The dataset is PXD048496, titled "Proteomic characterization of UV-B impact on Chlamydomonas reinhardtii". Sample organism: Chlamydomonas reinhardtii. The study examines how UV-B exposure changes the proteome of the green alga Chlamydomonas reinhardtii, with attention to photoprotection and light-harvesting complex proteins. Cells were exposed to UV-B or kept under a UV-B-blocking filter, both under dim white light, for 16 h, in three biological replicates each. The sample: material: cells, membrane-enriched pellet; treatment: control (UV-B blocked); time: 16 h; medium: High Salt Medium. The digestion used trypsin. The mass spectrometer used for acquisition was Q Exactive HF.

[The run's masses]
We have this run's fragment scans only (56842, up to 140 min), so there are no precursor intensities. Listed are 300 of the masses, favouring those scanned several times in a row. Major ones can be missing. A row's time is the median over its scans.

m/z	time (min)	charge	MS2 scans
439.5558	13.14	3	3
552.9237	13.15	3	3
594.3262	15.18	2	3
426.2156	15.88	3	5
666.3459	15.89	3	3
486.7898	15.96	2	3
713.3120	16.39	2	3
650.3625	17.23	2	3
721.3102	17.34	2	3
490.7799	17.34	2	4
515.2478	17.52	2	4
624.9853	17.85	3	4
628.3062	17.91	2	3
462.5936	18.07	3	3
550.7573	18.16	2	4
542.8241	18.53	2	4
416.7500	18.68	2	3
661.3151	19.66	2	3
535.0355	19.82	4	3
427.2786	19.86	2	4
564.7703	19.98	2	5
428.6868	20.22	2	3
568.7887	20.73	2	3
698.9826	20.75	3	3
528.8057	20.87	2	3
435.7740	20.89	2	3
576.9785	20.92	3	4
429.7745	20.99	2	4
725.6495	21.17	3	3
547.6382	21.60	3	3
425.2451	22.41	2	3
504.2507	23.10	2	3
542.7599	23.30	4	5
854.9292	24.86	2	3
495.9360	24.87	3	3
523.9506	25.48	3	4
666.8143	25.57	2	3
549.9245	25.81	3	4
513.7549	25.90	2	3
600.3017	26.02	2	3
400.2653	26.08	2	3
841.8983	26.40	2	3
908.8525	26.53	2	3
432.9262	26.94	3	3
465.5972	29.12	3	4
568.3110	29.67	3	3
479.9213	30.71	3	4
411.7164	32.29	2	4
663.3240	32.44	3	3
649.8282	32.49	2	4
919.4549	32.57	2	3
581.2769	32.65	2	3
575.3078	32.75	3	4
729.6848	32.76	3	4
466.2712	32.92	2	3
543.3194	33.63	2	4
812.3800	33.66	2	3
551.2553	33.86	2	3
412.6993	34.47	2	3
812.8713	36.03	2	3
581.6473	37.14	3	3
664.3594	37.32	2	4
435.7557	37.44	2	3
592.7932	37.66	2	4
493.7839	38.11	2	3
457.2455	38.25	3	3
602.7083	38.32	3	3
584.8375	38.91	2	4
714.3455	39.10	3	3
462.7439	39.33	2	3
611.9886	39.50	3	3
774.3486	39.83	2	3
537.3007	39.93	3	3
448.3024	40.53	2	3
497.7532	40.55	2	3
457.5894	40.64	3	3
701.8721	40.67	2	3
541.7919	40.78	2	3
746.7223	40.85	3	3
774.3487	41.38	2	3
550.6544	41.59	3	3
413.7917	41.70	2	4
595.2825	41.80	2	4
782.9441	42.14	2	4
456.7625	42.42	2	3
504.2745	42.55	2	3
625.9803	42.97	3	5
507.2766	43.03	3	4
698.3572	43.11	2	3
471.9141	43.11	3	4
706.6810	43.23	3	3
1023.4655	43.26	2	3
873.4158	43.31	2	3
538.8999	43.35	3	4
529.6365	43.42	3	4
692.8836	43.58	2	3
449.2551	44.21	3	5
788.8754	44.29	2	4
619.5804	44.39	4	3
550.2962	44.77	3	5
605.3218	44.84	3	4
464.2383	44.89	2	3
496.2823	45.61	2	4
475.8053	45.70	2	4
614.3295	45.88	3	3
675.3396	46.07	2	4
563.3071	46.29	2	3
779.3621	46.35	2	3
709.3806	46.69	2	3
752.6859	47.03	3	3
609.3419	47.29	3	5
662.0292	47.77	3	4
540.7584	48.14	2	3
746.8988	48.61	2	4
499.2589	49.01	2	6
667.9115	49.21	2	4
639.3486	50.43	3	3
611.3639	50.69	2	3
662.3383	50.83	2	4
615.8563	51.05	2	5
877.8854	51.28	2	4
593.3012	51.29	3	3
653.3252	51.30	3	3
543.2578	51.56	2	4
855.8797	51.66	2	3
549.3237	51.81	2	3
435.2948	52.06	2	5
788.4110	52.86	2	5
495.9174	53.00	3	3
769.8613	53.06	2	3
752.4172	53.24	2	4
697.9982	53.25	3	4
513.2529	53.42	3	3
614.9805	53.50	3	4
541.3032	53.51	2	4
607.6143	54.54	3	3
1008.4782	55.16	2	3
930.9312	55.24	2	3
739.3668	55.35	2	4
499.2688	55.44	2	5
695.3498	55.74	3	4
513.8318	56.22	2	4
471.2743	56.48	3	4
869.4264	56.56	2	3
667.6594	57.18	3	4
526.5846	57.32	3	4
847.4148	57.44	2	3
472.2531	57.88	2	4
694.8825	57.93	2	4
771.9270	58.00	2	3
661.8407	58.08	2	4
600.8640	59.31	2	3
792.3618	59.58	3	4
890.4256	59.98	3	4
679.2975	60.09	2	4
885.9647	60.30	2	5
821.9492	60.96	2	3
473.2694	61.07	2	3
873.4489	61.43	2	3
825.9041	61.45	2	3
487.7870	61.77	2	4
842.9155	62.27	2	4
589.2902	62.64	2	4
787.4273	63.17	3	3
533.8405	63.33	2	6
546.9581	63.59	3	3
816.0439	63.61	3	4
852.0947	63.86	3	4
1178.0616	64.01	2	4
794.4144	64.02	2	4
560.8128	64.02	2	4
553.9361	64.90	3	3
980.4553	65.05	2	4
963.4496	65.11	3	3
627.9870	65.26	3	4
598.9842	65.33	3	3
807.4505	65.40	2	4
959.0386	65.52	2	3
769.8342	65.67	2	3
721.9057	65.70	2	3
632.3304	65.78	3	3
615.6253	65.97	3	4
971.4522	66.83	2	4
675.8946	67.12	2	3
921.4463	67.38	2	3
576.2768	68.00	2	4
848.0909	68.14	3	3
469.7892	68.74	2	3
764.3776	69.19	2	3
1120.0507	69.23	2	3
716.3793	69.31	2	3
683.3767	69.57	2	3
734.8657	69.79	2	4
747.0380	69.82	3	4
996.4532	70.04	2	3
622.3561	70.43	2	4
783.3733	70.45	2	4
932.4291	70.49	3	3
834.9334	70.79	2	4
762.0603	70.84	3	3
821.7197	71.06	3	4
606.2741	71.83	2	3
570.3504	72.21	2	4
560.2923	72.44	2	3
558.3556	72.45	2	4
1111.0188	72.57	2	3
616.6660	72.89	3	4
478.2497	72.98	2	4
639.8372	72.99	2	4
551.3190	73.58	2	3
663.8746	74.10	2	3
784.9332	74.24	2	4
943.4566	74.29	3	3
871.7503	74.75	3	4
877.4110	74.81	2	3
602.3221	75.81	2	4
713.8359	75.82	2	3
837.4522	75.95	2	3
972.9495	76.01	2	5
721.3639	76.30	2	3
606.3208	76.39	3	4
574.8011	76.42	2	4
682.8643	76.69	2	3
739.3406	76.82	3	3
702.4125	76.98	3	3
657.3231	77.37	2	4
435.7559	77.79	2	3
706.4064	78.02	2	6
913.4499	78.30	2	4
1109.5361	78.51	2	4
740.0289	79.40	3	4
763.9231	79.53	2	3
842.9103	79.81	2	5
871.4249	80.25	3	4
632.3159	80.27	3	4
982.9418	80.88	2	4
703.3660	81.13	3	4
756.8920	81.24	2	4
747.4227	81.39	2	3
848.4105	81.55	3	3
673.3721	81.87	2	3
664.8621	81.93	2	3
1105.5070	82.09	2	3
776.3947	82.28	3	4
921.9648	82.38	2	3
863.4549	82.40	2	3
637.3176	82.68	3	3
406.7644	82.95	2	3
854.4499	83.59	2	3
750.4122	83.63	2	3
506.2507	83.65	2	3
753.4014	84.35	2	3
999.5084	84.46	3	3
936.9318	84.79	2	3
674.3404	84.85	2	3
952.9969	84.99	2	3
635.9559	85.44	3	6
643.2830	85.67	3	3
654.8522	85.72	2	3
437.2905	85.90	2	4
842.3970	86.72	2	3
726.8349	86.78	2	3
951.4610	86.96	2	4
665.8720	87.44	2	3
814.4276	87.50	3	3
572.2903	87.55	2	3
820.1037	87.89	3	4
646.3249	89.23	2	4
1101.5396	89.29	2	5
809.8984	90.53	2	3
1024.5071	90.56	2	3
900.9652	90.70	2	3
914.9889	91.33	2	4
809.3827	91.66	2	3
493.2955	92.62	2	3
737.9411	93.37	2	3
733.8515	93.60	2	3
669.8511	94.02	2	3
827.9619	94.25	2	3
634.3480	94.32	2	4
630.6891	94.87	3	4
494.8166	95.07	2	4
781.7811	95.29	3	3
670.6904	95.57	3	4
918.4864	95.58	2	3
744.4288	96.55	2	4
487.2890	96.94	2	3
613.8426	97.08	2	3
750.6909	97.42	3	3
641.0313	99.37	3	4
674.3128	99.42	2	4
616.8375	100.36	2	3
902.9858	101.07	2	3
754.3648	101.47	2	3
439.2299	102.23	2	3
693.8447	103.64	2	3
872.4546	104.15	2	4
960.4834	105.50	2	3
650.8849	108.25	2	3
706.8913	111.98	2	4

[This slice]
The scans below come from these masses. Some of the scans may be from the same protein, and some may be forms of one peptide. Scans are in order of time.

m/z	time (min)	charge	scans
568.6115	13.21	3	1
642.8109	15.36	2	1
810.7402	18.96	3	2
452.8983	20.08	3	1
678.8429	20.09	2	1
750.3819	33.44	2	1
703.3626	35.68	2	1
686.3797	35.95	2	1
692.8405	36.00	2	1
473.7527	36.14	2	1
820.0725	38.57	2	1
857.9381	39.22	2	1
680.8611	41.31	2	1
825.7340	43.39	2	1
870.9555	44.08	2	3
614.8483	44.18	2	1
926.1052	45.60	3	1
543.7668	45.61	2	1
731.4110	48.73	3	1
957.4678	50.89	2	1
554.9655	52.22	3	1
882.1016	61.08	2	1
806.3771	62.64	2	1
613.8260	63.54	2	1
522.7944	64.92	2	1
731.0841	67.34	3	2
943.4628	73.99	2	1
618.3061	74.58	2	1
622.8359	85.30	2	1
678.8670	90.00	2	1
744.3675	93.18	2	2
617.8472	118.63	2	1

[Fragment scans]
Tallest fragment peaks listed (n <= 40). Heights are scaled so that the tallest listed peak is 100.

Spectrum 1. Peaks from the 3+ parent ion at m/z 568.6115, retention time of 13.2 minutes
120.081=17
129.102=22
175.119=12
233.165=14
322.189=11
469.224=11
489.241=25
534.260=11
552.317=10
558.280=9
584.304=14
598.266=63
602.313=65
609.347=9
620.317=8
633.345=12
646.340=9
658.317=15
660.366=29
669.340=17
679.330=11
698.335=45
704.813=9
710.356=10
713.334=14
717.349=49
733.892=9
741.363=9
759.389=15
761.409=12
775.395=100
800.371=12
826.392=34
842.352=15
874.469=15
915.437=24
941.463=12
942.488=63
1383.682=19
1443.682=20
Peptide call: FLEDEQPKDPEQTK, probability 0.90
Fragment matches:
m/z 602.313: y5
m/z 717.349: y6
m/z 942.488: y8
m/z 1443.682: y12
m/z 129.102: y1-H2O
m/z 584.304: y5-H2O
m/z 713.334: y12-H2O++
m/z 842.352: b7-NH3
m/z 233.165: a2
m/z 120.081: imm(F)

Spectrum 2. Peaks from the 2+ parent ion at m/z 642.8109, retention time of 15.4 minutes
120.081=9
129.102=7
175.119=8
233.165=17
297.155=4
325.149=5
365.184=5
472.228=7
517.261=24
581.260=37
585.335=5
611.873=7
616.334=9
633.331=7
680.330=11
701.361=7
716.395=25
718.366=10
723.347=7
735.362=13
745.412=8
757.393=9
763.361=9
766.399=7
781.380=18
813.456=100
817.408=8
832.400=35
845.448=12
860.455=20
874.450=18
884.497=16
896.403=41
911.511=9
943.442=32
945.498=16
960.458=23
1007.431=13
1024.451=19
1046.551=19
Peptide call: FLQDTVSEM[Oxidation]AK, probability 0.99
Fragment matches:
m/z 365.184: y3
m/z 581.260: y5
m/z 680.330: y6
m/z 781.380: y7
m/z 896.403: y8
m/z 1024.451: y9
m/z 129.102: y1-H2O
m/z 517.261: y5-CH4SO
m/z 616.334: y6-CH4SO
m/z 763.361: y7-H2O
m/z 832.400: y8-CH4SO
m/z 960.458: y9-CH4SO
m/z 1007.431: y9-NH3
m/z 233.165: a2
m/z 120.081: imm(F)

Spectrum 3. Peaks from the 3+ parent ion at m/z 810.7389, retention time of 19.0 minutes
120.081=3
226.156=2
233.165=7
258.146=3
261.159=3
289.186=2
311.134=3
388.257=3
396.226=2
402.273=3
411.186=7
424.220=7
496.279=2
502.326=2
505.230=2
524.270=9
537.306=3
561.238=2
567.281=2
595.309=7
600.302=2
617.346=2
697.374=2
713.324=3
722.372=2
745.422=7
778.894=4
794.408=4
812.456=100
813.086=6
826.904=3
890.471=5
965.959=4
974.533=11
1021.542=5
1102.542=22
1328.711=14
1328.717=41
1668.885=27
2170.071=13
Against scan 1, this peptide measures about 726.38 Da heavier. Shifted by that mass: scan 1's y5 to 1328.711 (y11 here), y8 to 1668.885 (y14 here), y12 to 2170.071 (y18 here).
Peptide call: FLEDEQPKDPEQTKQDLIEK, probability 0.90
Fragment matches:
m/z 502.326: y4
m/z 617.346: y5
m/z 745.422: y6
m/z 974.533: y8
m/z 1328.711: y11
m/z 722.372: y12++
m/z 1668.885: y14
m/z 2170.071: y18
m/z 261.159: b2
m/z 505.230: b4
m/z 258.146: y2-H2O
m/z 890.471: y15-NH3++
m/z 233.165: a2
m/z 567.281: int. PKDPE
m/z 120.081: imm(F)

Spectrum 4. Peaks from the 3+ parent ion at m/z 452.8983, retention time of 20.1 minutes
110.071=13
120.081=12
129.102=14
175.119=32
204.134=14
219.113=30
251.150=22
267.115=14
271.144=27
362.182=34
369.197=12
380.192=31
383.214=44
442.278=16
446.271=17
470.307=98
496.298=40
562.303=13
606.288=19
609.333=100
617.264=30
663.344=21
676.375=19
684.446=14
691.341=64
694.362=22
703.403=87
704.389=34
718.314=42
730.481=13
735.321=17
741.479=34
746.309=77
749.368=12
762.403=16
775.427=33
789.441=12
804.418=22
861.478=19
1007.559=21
Peptide call: HLEPEEASFIGK, probability 0.90
Fragment matches:
m/z 204.134: y2
m/z 251.150: b2
m/z 380.192: b3
m/z 606.288: b5
m/z 129.102: y1-H2O
m/z 362.182: b3-H2O
m/z 110.071: imm(H)
m/z 120.081: imm(F)

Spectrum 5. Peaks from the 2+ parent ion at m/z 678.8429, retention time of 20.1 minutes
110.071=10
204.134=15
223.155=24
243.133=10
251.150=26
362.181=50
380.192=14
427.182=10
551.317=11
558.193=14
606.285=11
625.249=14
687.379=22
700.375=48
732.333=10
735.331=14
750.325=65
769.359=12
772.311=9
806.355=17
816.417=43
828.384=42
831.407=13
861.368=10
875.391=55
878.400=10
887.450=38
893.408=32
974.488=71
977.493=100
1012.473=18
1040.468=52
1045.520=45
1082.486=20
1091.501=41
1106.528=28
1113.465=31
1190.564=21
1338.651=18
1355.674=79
Same neutral mass as scan 4, at another charge and at about the same time. Shared peaks include that scan's b2, b3, b5 and y2.
Peptide call: HLEPEEASFIGK, probability 0.99
Fragment matches:
m/z 204.134: y2
m/z 551.317: y5
m/z 977.493: y9
m/z 1106.528: y10
m/z 251.150: b2
m/z 380.192: b3
m/z 606.285: b5
m/z 735.331: b6
m/z 893.408: b8
m/z 1040.468: b9
m/z 362.181: b3-H2O
m/z 875.391: b8-H2O
m/z 223.155: a2
m/z 1012.473: a9
m/z 427.182: int. PEEA
m/z 110.071: imm(H)

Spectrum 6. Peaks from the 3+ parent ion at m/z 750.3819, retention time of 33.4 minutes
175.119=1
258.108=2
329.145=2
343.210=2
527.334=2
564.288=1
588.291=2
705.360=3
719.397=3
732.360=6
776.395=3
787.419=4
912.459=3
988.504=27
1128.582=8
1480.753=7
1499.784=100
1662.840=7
Peptide call: AADAVAAQAAGGLGHPGDSGLSSLR, probability 0.90
Fragment matches:
m/z 175.119: y1
m/z 719.397: y7
m/z 988.504: y10
m/z 705.360: y15++
m/z 1480.753: y16
m/z 776.395: y17++
m/z 258.108: b3
m/z 329.145: b4
m/z 732.360: y16-NH3++

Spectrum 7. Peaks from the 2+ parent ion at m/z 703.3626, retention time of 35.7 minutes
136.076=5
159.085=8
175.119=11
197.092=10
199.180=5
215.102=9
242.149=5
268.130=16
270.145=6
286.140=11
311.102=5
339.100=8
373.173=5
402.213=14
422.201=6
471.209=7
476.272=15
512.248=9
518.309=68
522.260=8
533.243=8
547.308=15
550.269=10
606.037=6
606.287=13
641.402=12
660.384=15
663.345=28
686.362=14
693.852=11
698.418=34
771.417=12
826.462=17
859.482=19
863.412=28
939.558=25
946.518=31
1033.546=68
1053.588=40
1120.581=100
Peptide call: [Acetyl]-ATASSSAQLASELK, probability 0.99
Fragment matches:
m/z 476.272: y4
m/z 547.308: y5
m/z 660.384: y6
m/z 859.482: y8
m/z 946.518: y9
m/z 1033.546: y10
m/z 1120.581: y11
m/z 215.102: b2
m/z 286.140: b3
m/z 373.173: b4
m/z 771.417: y7-NH3
m/z 197.092: b2-H2O
m/z 268.130: b3-H2O
m/z 242.149: int. QL

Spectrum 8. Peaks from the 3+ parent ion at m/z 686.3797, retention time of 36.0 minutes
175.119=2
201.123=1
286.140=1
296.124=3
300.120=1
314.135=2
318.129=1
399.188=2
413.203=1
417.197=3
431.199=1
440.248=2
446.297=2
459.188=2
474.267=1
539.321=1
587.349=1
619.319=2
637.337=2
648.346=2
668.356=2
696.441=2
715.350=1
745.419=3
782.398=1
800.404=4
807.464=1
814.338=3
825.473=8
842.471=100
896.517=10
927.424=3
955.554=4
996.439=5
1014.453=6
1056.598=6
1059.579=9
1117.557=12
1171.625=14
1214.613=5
Peptide call: unidentified
Part of the spectrum fits: VTDTLPSALAVER (2+, m/z 686.38): y1 175.119, b2 201.123, b4 417.197, y4 474.267, y5 587.349, y7 745.419, y8 842.471, y9 955.554, y10 1056.598, y11 1171.625

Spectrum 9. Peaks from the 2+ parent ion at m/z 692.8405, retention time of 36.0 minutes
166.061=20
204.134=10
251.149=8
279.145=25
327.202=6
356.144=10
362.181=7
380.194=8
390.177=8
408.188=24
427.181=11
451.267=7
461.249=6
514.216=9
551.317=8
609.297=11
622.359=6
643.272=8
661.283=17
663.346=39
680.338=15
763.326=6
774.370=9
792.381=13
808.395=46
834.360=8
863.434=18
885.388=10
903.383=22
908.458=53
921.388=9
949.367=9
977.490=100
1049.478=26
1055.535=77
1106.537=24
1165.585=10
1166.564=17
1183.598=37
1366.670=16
Relative to scan 4, the neutral mass is about 27.99 Da heavier. The peaks in common include that scan's y2. Shifted by that mass: scan 4's b2 to 279.145, b3 to 408.188.
Peptide call: [Formyl]-HLEPEEASFIGK, probability 0.85
Fragment matches:
m/z 204.134: y2
m/z 551.317: y5
m/z 622.359: y6
m/z 977.490: y9
m/z 1106.537: y10
m/z 166.061: b1
m/z 279.145: b2
m/z 408.188: b3
m/z 763.326: b6
m/z 834.360: b7
m/z 921.388: b8
m/z 390.177: b3-H2O
m/z 903.383: b8-H2O
m/z 251.149: a2
m/z 380.194: a3
m/z 356.144: int. EPE
m/z 427.181: int. PEEA
m/z 514.216: int. PEEAS
m/z 661.283: int. PEEASF

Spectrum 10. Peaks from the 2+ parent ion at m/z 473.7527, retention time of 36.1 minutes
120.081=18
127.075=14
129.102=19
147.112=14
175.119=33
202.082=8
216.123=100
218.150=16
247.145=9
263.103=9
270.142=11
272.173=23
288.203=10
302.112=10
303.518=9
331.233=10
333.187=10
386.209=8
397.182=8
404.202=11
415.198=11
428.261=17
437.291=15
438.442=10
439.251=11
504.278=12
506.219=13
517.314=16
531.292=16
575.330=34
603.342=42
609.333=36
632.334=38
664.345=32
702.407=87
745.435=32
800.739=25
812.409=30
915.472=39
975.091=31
Peptide call: SNLDWLAK, probability 0.90
Fragment matches:
m/z 147.112: y1
m/z 218.150: y2
m/z 331.233: y3
m/z 517.314: y4
m/z 632.334: y5
m/z 202.082: b2
m/z 129.102: y1-H2O

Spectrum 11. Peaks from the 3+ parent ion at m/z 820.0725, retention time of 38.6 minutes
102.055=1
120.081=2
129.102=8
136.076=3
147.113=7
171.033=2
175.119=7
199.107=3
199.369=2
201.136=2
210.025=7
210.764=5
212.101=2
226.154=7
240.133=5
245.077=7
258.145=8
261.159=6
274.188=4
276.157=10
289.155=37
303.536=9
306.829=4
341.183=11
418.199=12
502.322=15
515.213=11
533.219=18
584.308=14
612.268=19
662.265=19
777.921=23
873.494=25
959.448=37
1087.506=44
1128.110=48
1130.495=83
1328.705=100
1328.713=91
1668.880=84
Relative to scan 3, this peptide measures about 28.00 Da heavier. Shared peaks include that scan's y4, y11 and y14. Shifted by that mass: scan 3's b2 to 289.155, b4 to 533.219.
Peptide call: [Formyl]-FLEDEQPKDPEQTKQDLIEK, probability 0.80
Fragment matches:
m/z 147.113: y1
m/z 276.157: y2
m/z 502.322: y4
m/z 873.494: y7
m/z 1328.705: y11
m/z 1668.880: y14
m/z 289.155: b2
m/z 418.199: b3
m/z 533.219: b4
m/z 662.265: b5
m/z 1130.495: b9
m/z 129.102: y1-H2O
m/z 258.145: y2-H2O
m/z 515.213: b4-H2O
m/z 261.159: a2
m/z 226.154: int. PK
m/z 245.077: int. ED
m/z 341.183: int. PKD
m/z 102.055: imm(E)
m/z 120.081: imm(F)

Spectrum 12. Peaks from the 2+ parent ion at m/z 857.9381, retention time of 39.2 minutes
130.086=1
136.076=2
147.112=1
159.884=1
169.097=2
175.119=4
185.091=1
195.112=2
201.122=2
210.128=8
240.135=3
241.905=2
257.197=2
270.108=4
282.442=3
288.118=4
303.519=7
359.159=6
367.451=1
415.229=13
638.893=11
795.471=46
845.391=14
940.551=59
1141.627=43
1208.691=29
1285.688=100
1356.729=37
Peptide call: DTAAAGSGGSPAAAAALLSR, probability 0.90
Fragment matches:
m/z 175.119: y1
m/z 940.551: y10
m/z 1141.627: y13
m/z 1285.688: y15
m/z 1356.729: y16
m/z 288.118: b3
m/z 359.159: b4
m/z 270.108: b3-H2O
m/z 169.097: int. PA
m/z 185.091: int. SP
m/z 201.122: int. LS
m/z 240.135: int. PAA

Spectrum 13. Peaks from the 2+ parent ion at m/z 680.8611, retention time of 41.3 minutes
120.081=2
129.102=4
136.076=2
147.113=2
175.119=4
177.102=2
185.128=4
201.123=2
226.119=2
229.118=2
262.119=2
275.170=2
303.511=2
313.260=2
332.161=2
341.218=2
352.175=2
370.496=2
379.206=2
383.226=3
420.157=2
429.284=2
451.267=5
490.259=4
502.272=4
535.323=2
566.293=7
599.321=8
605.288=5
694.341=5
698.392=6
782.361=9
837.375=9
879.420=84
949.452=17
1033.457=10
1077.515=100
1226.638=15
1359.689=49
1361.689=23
Peptide call: LAVPTPESDYLR, probability 0.99
Fragment matches:
m/z 175.119: y1
m/z 451.267: y3
m/z 566.293: y4
m/z 782.361: y6
m/z 879.420: y7
m/z 1077.515: y9
m/z 185.128: b2
m/z 136.076: imm(Y)
Another precursor seems to contribute: M[Oxidation]ALGLPVAAVM[Oxidation]NC[Carbamidomethyl]ADNTGAK (3+, m/z 679.32): y1 147.113, y3 275.170, b3 332.161, y5 490.259, b5 502.272, b6 599.321, y6 605.288, b7 698.392

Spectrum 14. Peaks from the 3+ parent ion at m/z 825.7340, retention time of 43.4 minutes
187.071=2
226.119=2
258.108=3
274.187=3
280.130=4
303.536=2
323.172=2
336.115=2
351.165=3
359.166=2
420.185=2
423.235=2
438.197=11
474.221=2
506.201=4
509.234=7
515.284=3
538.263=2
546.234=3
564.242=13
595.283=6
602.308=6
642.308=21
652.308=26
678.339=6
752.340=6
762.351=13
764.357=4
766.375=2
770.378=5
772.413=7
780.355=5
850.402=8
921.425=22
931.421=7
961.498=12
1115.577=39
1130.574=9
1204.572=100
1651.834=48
Peptide call: [Formyl]-SAAPTAAATSVSEVPSVAGDSTTDVR, probability 0.35
Fragment matches:
m/z 274.187: y2
m/z 678.339: y6
m/z 921.425: y9
m/z 1204.572: y12
m/z 187.071: b2
m/z 258.108: b3
m/z 438.197: b5-H2O
m/z 509.234: b6-H2O

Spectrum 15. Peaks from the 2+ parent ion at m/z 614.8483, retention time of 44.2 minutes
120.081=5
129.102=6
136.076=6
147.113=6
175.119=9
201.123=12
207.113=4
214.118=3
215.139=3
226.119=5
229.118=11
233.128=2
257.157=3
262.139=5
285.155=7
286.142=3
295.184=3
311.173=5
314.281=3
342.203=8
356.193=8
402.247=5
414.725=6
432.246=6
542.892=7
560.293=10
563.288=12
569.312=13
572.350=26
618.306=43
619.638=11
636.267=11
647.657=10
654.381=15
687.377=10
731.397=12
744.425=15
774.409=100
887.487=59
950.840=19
Peptide call: EVLISDGILNR, probability 0.99
Fragment matches:
m/z 175.119: y1
m/z 402.247: y3
m/z 572.350: y5
m/z 687.377: y6
m/z 774.409: y7
m/z 887.487: y8
m/z 229.118: b2
m/z 342.203: b3
m/z 201.123: a2

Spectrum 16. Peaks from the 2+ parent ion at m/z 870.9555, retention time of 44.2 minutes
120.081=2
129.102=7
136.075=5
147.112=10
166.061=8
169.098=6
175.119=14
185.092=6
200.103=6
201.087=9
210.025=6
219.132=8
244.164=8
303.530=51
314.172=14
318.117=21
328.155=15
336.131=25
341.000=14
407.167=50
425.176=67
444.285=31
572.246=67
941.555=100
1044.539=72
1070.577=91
Peptide call: [Formyl]-HSTAFVAANANVLGNVK, probability 0.40
Fragment matches:
m/z 147.112: y1
m/z 1070.577: y11
m/z 166.061: b1
m/z 425.176: b4
m/z 572.246: b5
m/z 129.102: y1-H2O
m/z 336.131: b3-H2O
m/z 407.167: b4-H2O
m/z 120.081: imm(F)

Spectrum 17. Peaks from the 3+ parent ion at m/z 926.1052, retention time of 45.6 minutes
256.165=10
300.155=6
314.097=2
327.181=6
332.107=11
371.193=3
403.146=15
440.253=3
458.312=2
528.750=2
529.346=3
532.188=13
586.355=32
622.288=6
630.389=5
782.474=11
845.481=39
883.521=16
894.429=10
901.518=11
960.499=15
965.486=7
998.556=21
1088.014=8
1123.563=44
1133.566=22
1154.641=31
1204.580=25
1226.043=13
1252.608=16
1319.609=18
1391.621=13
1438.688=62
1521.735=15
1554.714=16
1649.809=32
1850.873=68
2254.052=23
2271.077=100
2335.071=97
Peptide call: AALADPSNSVHQM[Oxidation]WEYDSQTALVAR, probability 0.90
Fragment matches:
m/z 458.312: y4
m/z 529.346: y5
m/z 630.389: y6
m/z 845.481: y8
m/z 960.499: y9
m/z 1123.563: y10
m/z 1252.608: y11
m/z 1438.688: y12
m/z 1850.873: y15
m/z 2335.071: y20
m/z 256.165: b3
m/z 1521.735: y13-CH4SO
m/z 2271.077: y20-CH4SO
m/z 300.155: int. LAD
m/z 371.193: int. ALAD
m/z 622.288: int. PSNSVH

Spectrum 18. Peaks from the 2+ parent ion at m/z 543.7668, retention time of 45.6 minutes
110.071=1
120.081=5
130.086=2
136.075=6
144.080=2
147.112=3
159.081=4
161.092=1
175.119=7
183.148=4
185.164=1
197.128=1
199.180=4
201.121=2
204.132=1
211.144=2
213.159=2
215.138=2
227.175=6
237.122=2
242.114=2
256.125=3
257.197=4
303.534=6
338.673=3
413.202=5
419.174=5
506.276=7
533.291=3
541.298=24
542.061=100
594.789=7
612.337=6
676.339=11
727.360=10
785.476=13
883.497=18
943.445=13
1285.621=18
Peptide call: none found

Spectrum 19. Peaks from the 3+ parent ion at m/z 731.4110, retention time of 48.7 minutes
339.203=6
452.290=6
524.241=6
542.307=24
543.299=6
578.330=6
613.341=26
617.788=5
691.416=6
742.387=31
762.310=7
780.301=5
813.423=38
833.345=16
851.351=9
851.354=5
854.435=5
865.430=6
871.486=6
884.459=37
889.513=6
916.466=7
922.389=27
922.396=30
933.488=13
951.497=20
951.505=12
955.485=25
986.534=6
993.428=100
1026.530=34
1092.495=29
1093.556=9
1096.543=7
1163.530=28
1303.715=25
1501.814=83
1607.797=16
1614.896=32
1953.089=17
Peptide call: [Gln->pyro-Glu]-QKPGALLPTPIAAPPVDDRPR, probability 0.90
Fragment matches:
m/z 543.299: y4
m/z 951.497: y8
m/z 1303.715: y12
m/z 1501.814: y14
m/z 1614.896: y15
m/z 1953.089: y19
m/z 578.330: b6
m/z 691.416: b7
m/z 889.513: b9
m/z 933.488: y8-H2O
m/z 339.203: int. PGAL
m/z 452.290: int. PGALL

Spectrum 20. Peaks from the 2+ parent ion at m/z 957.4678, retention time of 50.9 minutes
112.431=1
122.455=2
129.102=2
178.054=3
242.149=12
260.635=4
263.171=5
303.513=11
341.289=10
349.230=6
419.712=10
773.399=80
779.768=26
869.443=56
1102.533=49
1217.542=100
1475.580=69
Peptide call: IQLNDIDAEEPDVSDLK, probability 0.90
Fragment matches:
m/z 773.399: y7
m/z 1102.533: y10
m/z 1217.542: y11
m/z 242.149: b2
m/z 129.102: y1-H2O

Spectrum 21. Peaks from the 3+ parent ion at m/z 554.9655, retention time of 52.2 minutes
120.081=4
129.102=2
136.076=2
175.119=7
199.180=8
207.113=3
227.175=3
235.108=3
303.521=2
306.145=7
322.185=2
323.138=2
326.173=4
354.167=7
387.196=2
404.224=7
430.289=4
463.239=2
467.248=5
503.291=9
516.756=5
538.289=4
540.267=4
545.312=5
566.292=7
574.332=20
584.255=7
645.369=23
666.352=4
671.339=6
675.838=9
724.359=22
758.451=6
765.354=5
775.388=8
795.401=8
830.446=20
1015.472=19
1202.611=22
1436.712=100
Peptide call: LLSFAVSDVADDVRR, probability 0.99
Fragment matches:
m/z 175.119: y1
m/z 430.289: y3
m/z 545.312: y4
m/z 830.446: y7
m/z 516.756: y9++
m/z 566.292: y10++
m/z 1202.611: y11
m/z 1436.712: y13
m/z 227.175: b2
m/z 1015.472: y9-NH3
m/z 199.180: a2
m/z 207.113: int. SF-CO
m/z 235.108: int. SF
m/z 306.145: int. SFA
m/z 120.081: imm(F)

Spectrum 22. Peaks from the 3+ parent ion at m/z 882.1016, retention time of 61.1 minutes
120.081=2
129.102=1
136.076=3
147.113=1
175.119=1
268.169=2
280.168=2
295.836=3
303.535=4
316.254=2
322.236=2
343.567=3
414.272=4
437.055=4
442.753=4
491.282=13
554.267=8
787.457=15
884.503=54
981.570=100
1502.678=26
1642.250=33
Peptide call: TSFSC[Carbamidomethyl]NC[Carbamidomethyl]KPSIFAYPPPLTTEVK, probability 0.60
Fragment matches:
m/z 147.113: y1
m/z 787.457: y7
m/z 884.503: y8
m/z 442.753: y8++
m/z 981.570: y9
m/z 491.282: y9++
m/z 129.102: y1-H2O
m/z 120.081: imm(F)
m/z 136.076: imm(Y)

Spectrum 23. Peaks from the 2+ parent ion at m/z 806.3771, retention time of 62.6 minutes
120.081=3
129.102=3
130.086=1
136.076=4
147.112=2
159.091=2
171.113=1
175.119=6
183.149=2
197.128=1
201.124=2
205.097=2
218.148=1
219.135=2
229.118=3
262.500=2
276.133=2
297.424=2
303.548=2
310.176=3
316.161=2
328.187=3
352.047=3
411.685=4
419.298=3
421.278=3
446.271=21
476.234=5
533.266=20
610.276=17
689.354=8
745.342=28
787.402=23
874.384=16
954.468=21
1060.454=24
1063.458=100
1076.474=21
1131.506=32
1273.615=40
Peptide call: FGLYAWEPDGSVDR, probability 0.99
Fragment matches:
m/z 175.119: y1
m/z 533.266: y5
m/z 745.342: y7
m/z 874.384: y8
m/z 1060.454: y9
m/z 1131.506: y10
m/z 205.097: b2
m/z 120.081: imm(F)
m/z 136.076: imm(Y)
m/z 159.091: imm(W)

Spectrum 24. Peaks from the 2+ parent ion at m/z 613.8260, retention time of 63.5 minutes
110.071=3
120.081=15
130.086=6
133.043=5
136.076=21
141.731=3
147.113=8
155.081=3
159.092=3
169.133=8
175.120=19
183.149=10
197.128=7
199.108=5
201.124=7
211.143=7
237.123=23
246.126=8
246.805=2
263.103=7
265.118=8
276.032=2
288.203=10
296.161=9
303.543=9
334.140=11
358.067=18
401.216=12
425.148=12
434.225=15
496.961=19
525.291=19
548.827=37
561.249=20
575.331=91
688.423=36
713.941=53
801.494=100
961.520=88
Peptide call: TYC[Carbamidomethyl]LLPGFVR at M+1, probability 0.99
Fragment matches:
m/z 175.120: y1
m/z 575.331: y5
m/z 688.423: y6
m/z 801.494: y7
m/z 961.520: y8
m/z 265.118: b2
m/z 425.148: b3
m/z 237.123: a2
m/z 155.081: int. PG
m/z 183.149: int. LP-CO
m/z 211.143: int. LP
m/z 401.216: int. PGFV
m/z 120.081: imm(F)
m/z 133.043: imm(C(cam))
m/z 136.076: imm(Y)

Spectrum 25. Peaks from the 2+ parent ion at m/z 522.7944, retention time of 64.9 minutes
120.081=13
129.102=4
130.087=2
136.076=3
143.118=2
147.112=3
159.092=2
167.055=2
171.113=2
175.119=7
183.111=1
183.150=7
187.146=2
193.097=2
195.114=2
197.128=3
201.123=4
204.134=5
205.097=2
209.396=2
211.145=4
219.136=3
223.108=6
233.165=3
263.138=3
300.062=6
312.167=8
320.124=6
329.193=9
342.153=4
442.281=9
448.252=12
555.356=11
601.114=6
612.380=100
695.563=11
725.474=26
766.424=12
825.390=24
Peptide call: GDFLGLLPGR, probability 0.99
Fragment matches:
m/z 175.119: y1
m/z 329.193: y3
m/z 442.281: y4
m/z 555.356: y5
m/z 612.380: y6
m/z 725.474: y7
m/z 320.124: b3
m/z 312.167: y3-NH3
m/z 143.118: int. LG-CO
m/z 171.113: int. LG
m/z 183.150: int. LP-CO
m/z 211.145: int. LP
m/z 120.081: imm(F)

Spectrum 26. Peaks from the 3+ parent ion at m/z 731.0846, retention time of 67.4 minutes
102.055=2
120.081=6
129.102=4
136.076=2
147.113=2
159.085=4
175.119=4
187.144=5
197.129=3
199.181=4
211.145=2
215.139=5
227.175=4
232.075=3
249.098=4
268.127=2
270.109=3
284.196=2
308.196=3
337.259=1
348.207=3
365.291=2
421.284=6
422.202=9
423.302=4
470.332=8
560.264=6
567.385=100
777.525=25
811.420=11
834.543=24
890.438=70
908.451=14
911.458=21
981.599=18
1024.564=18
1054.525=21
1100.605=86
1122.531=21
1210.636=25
Peptide call: TLGKPTPVSAEEFGPLPPLIK, probability 0.90
Fragment matches:
m/z 147.113: y1
m/z 187.144: y3++
m/z 470.332: y4
m/z 567.385: y5
m/z 284.196: y5++
m/z 777.525: y7
m/z 834.543: y8
m/z 215.139: b2
m/z 348.207: b7++
m/z 1210.636: b12
m/z 129.102: y1-H2O
m/z 197.129: b2-H2O
m/z 199.181: int. LI-CO
m/z 211.145: int. PL
m/z 227.175: int. LI
m/z 308.196: int. PLP
m/z 102.055: imm(E)
m/z 120.081: imm(F)

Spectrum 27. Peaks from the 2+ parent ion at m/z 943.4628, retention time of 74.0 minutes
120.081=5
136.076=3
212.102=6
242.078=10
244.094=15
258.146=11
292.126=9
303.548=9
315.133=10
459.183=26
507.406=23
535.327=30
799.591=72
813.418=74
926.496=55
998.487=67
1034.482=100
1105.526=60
Peptide call: GSDQAVTATELYDFIQK, probability 0.90
Fragment matches:
m/z 535.327: y4
m/z 813.418: y6
m/z 926.496: y7
m/z 459.183: b5
m/z 258.146: y2-NH3
m/z 242.078: b3-H2O
m/z 120.081: imm(F)
m/z 136.076: imm(Y)

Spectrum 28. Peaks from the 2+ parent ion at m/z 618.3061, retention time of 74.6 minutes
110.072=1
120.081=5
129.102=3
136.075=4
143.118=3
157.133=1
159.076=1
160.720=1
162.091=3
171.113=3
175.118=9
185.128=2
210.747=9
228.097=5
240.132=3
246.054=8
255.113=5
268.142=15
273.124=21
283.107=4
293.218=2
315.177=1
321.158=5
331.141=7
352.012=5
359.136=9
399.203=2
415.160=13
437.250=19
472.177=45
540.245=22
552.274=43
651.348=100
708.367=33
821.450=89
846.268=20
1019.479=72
Peptide call: no reliable match

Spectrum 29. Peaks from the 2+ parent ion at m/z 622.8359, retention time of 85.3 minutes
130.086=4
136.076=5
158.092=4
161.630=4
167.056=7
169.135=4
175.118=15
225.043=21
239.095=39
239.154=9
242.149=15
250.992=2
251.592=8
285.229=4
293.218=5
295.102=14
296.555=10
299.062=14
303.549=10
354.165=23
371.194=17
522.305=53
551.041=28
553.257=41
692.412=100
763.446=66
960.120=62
Peptide call: [Gln->pyro-Glu]-QELQAAVSFLR, probability 0.99
Fragment matches:
m/z 175.118: y1
m/z 522.305: y4
m/z 692.412: y6
m/z 763.446: y7
m/z 354.165: b3
m/z 553.257: b5
m/z 158.092: y1-NH3
m/z 242.149: int. LQ
m/z 371.194: int. ELQ

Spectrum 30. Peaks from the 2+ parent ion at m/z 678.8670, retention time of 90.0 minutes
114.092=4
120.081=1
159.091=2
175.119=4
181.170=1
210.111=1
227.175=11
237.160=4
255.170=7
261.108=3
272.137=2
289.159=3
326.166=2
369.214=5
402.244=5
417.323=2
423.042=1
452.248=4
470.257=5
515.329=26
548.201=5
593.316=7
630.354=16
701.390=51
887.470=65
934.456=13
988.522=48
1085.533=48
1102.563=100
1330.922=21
Peptide call: [Acetyl]-VLNTWADIINR, probability 0.85
Fragment matches:
m/z 175.119: y1
m/z 289.159: y2
m/z 402.244: y3
m/z 515.329: y4
m/z 630.354: y5
m/z 701.390: y6
m/z 887.470: y7
m/z 988.522: y8
m/z 1102.563: y9
m/z 255.170: b2
m/z 369.214: b3
m/z 470.257: b4
m/z 272.137: y2-NH3
m/z 1085.533: y9-NH3
m/z 237.160: b2-H2O
m/z 452.248: b4-H2O
m/z 114.092: a1
m/z 227.175: a2
m/z 159.091: imm(W)

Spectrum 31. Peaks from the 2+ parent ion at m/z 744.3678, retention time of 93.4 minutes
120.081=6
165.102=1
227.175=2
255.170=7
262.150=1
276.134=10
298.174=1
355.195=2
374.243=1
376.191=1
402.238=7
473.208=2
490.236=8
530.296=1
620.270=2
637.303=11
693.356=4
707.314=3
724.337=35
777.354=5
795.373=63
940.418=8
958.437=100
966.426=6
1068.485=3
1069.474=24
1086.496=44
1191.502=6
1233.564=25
Peptide call: [Formyl]-LIFQYASFNNSR, probability 0.90
Fragment matches:
m/z 262.150: y2
m/z 376.191: y3
m/z 490.236: y4
m/z 637.303: y5
m/z 724.337: y6
m/z 795.373: y7
m/z 958.437: y8
m/z 1086.496: y9
m/z 1233.564: y10
m/z 255.170: b2
m/z 402.238: b3
m/z 530.296: b4
m/z 693.356: b5
m/z 473.208: y4-NH3
m/z 707.314: y6-NH3
m/z 940.418: y8-H2O
m/z 1068.485: y9-H2O
m/z 1069.474: y9-NH3
m/z 227.175: a2
m/z 374.243: a3
m/z 276.134: int. FQ
m/z 120.081: imm(F)

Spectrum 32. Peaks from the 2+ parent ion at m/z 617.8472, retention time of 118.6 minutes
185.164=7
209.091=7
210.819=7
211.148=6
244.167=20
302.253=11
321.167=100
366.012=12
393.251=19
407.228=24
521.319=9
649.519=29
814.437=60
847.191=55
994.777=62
Peptide call: [Gln->pyro-Glu]-QPIVLFFYPK, probability 0.90
Fragment matches:
m/z 244.167: y2
m/z 407.228: y3
m/z 814.437: y6
m/z 209.091: b2

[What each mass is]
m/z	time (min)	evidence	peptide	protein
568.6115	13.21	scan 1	FLEDEQPKDPEQTK	Uncharacterized protein (A8J906)
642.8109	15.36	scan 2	FLQDTVSEM[Oxidation]AK	Mitochondrial proton/calcium exchanger protein (A0A2K3CWS2)
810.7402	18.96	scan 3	FLEDEQPKDPEQTKQDLIEK	Uncharacterized protein (A8J906)
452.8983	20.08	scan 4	HLEPEEASFIGK	Gclp1
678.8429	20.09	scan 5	HLEPEEASFIGK	Gclp1
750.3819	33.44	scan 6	AADAVAAQAAGGLGHPGDSGLSSLR	Nucleoporin Nup133/Nup155-like N-terminal domain-containing protein (A0A2K3D472)
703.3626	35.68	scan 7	[Acetyl]-ATASSSAQLASELK	Flavanone 4-reductase (A0A2K3CZN9)
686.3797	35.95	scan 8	unknown	-
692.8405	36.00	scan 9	[Formyl]-HLEPEEASFIGK	Gclp1
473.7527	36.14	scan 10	SNLDWLAK	26S proteasome non-ATPase regulatory subunit 1 homolog (A0A2K3CQS9)
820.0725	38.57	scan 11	[Formyl]-FLEDEQPKDPEQTKQDLIEK (uncertain)	Uncharacterized protein (A8J906), if the peptide is right
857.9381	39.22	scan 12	DTAAAGSGGSPAAAAALLSR	Nucleoporin Nup133/Nup155-like N-terminal domain-containing protein (A0A2K3D472)
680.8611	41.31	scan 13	LAVPTPESDYLR	MIN1
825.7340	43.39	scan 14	[Formyl]-SAAPTAAATSVSEVPSVAGDSTTDVR (only a guess)	Uncharacterized protein (A8IWT7), if the peptide is right
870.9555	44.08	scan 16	[Formyl]-HSTAFVAANANVLGNVK (only a guess)	Gclp1, if the peptide is right
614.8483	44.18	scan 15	EVLISDGILNR	Intraflagellar transport protein component IFT52 (Q944U2)
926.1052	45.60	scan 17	AALADPSNSVHQM[Oxidation]WEYDSQTALVAR	Gclp1
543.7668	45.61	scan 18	unknown	-
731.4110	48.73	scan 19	[Gln->pyro-Glu]-QKPGALLPTPIAAPPVDDRPR	Uncharacterized protein (A8J8G5)
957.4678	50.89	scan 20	IQLNDIDAEEPDVSDLK	Intraflagellar transport protein component IFT52 (Q944U2)
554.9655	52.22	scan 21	LLSFAVSDVADDVRR	26S proteasome non-ATPase regulatory subunit 1 homolog (A0A2K3CQS9)
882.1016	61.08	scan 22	TSFSC[Carbamidomethyl]NC[Carbamidomethyl]KPSIFAYPPPLTTEVK (uncertain)	26S proteasome non-ATPase regulatory subunit 1 homolog (A0A2K3CQS9), if the peptide is right
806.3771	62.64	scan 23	FGLYAWEPDGSVDR	Glycoside hydrolase (A0A2K3DX29)
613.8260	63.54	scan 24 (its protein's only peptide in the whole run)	TYC[Carbamidomethyl]LLPGFVR at M+1	Protein kinase domain-containing protein (A0A2K3DBF5) (rests on one peptide)
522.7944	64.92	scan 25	GDFLGLLPGR	thioredoxin-dependent peroxiredoxin (A8ICK6)
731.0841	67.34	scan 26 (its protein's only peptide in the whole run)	TLGKPTPVSAEEFGPLPPLIK	Uncharacterized protein (A8I3Y8) (rests on one peptide)
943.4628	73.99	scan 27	GSDQAVTATELYDFIQK	Mitochondrial proton/calcium exchanger protein (A0A2K3CWS2)
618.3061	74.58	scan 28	unknown	-
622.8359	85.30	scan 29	[Gln->pyro-Glu]-QELQAAVSFLR	Mitochondrial proton/calcium exchanger protein (A0A2K3CWS2)
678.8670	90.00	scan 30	[Acetyl]-VLNTWADIINR	psbA
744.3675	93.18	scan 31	[Formyl]-LIFQYASFNNSR	psbA
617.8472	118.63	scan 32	[Gln->pyro-Glu]-QPIVLFFYPK	thioredoxin-dependent peroxiredoxin (A8ICK6)

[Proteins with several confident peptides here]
- Scans 1 and 3: 2 peptides of Uncharacterized protein (CHLRE_06g278195v5, A8J906). These scans cover residues 82-101 of its 130 residues. Scan 11 may belong here too.
- Scans 2, 27 and 29: 3 peptides of Mitochondrial proton/calcium exchanger protein (CHLRE_15g639150v5, A0A2K3CWS2). These scans cover residues 304-314, 322-338 and 829-839 of its 932 residues.
- Scans 4, 5, 9 and 17: 2 peptides of Mitochondrial NADH:ubiquinone oxidoreductase 32 kDa subunit (Gclp1, Q6S7R7). These scans cover residues 240-251 and 285-309 of its 312 residues. Scan 16 may belong here too.
- Scans 6 and 12: 2 peptides of Nucleoporin Nup133/Nup155-like N-terminal domain-containing protein (CHLRE_12g521750v5, A0A2K3D472). These scans cover residues 683-702 and 743-767 of its 1362 residues.
- Scans 10 and 21: 2 peptides of 26S proteasome non-ATPase regulatory subunit 1 homolog (CHLRE_17g727950v5, A0A2K3CQS9). These scans cover residues 398-405 and 618-632 of its 1034 residues. Scan 22 may belong here too.
- Scans 15 and 20: 2 peptides of Intraflagellar transport protein component IFT52 (Q944U2). These scans cover residues 131-141 and 254-270 of its 454 residues.
- Scans 25 and 32: 2 peptides of thioredoxin-dependent peroxiredoxin (CHLRE_10g422300v5, A8ICK6). These scans cover residues 72-81 and 148-157 of its 196 residues.
- Scans 30 and 31: 2 peptides of Photosystem II protein D1 (psbA, P07753). These scans cover residues 258-269 and 313-323 of its 352 residues.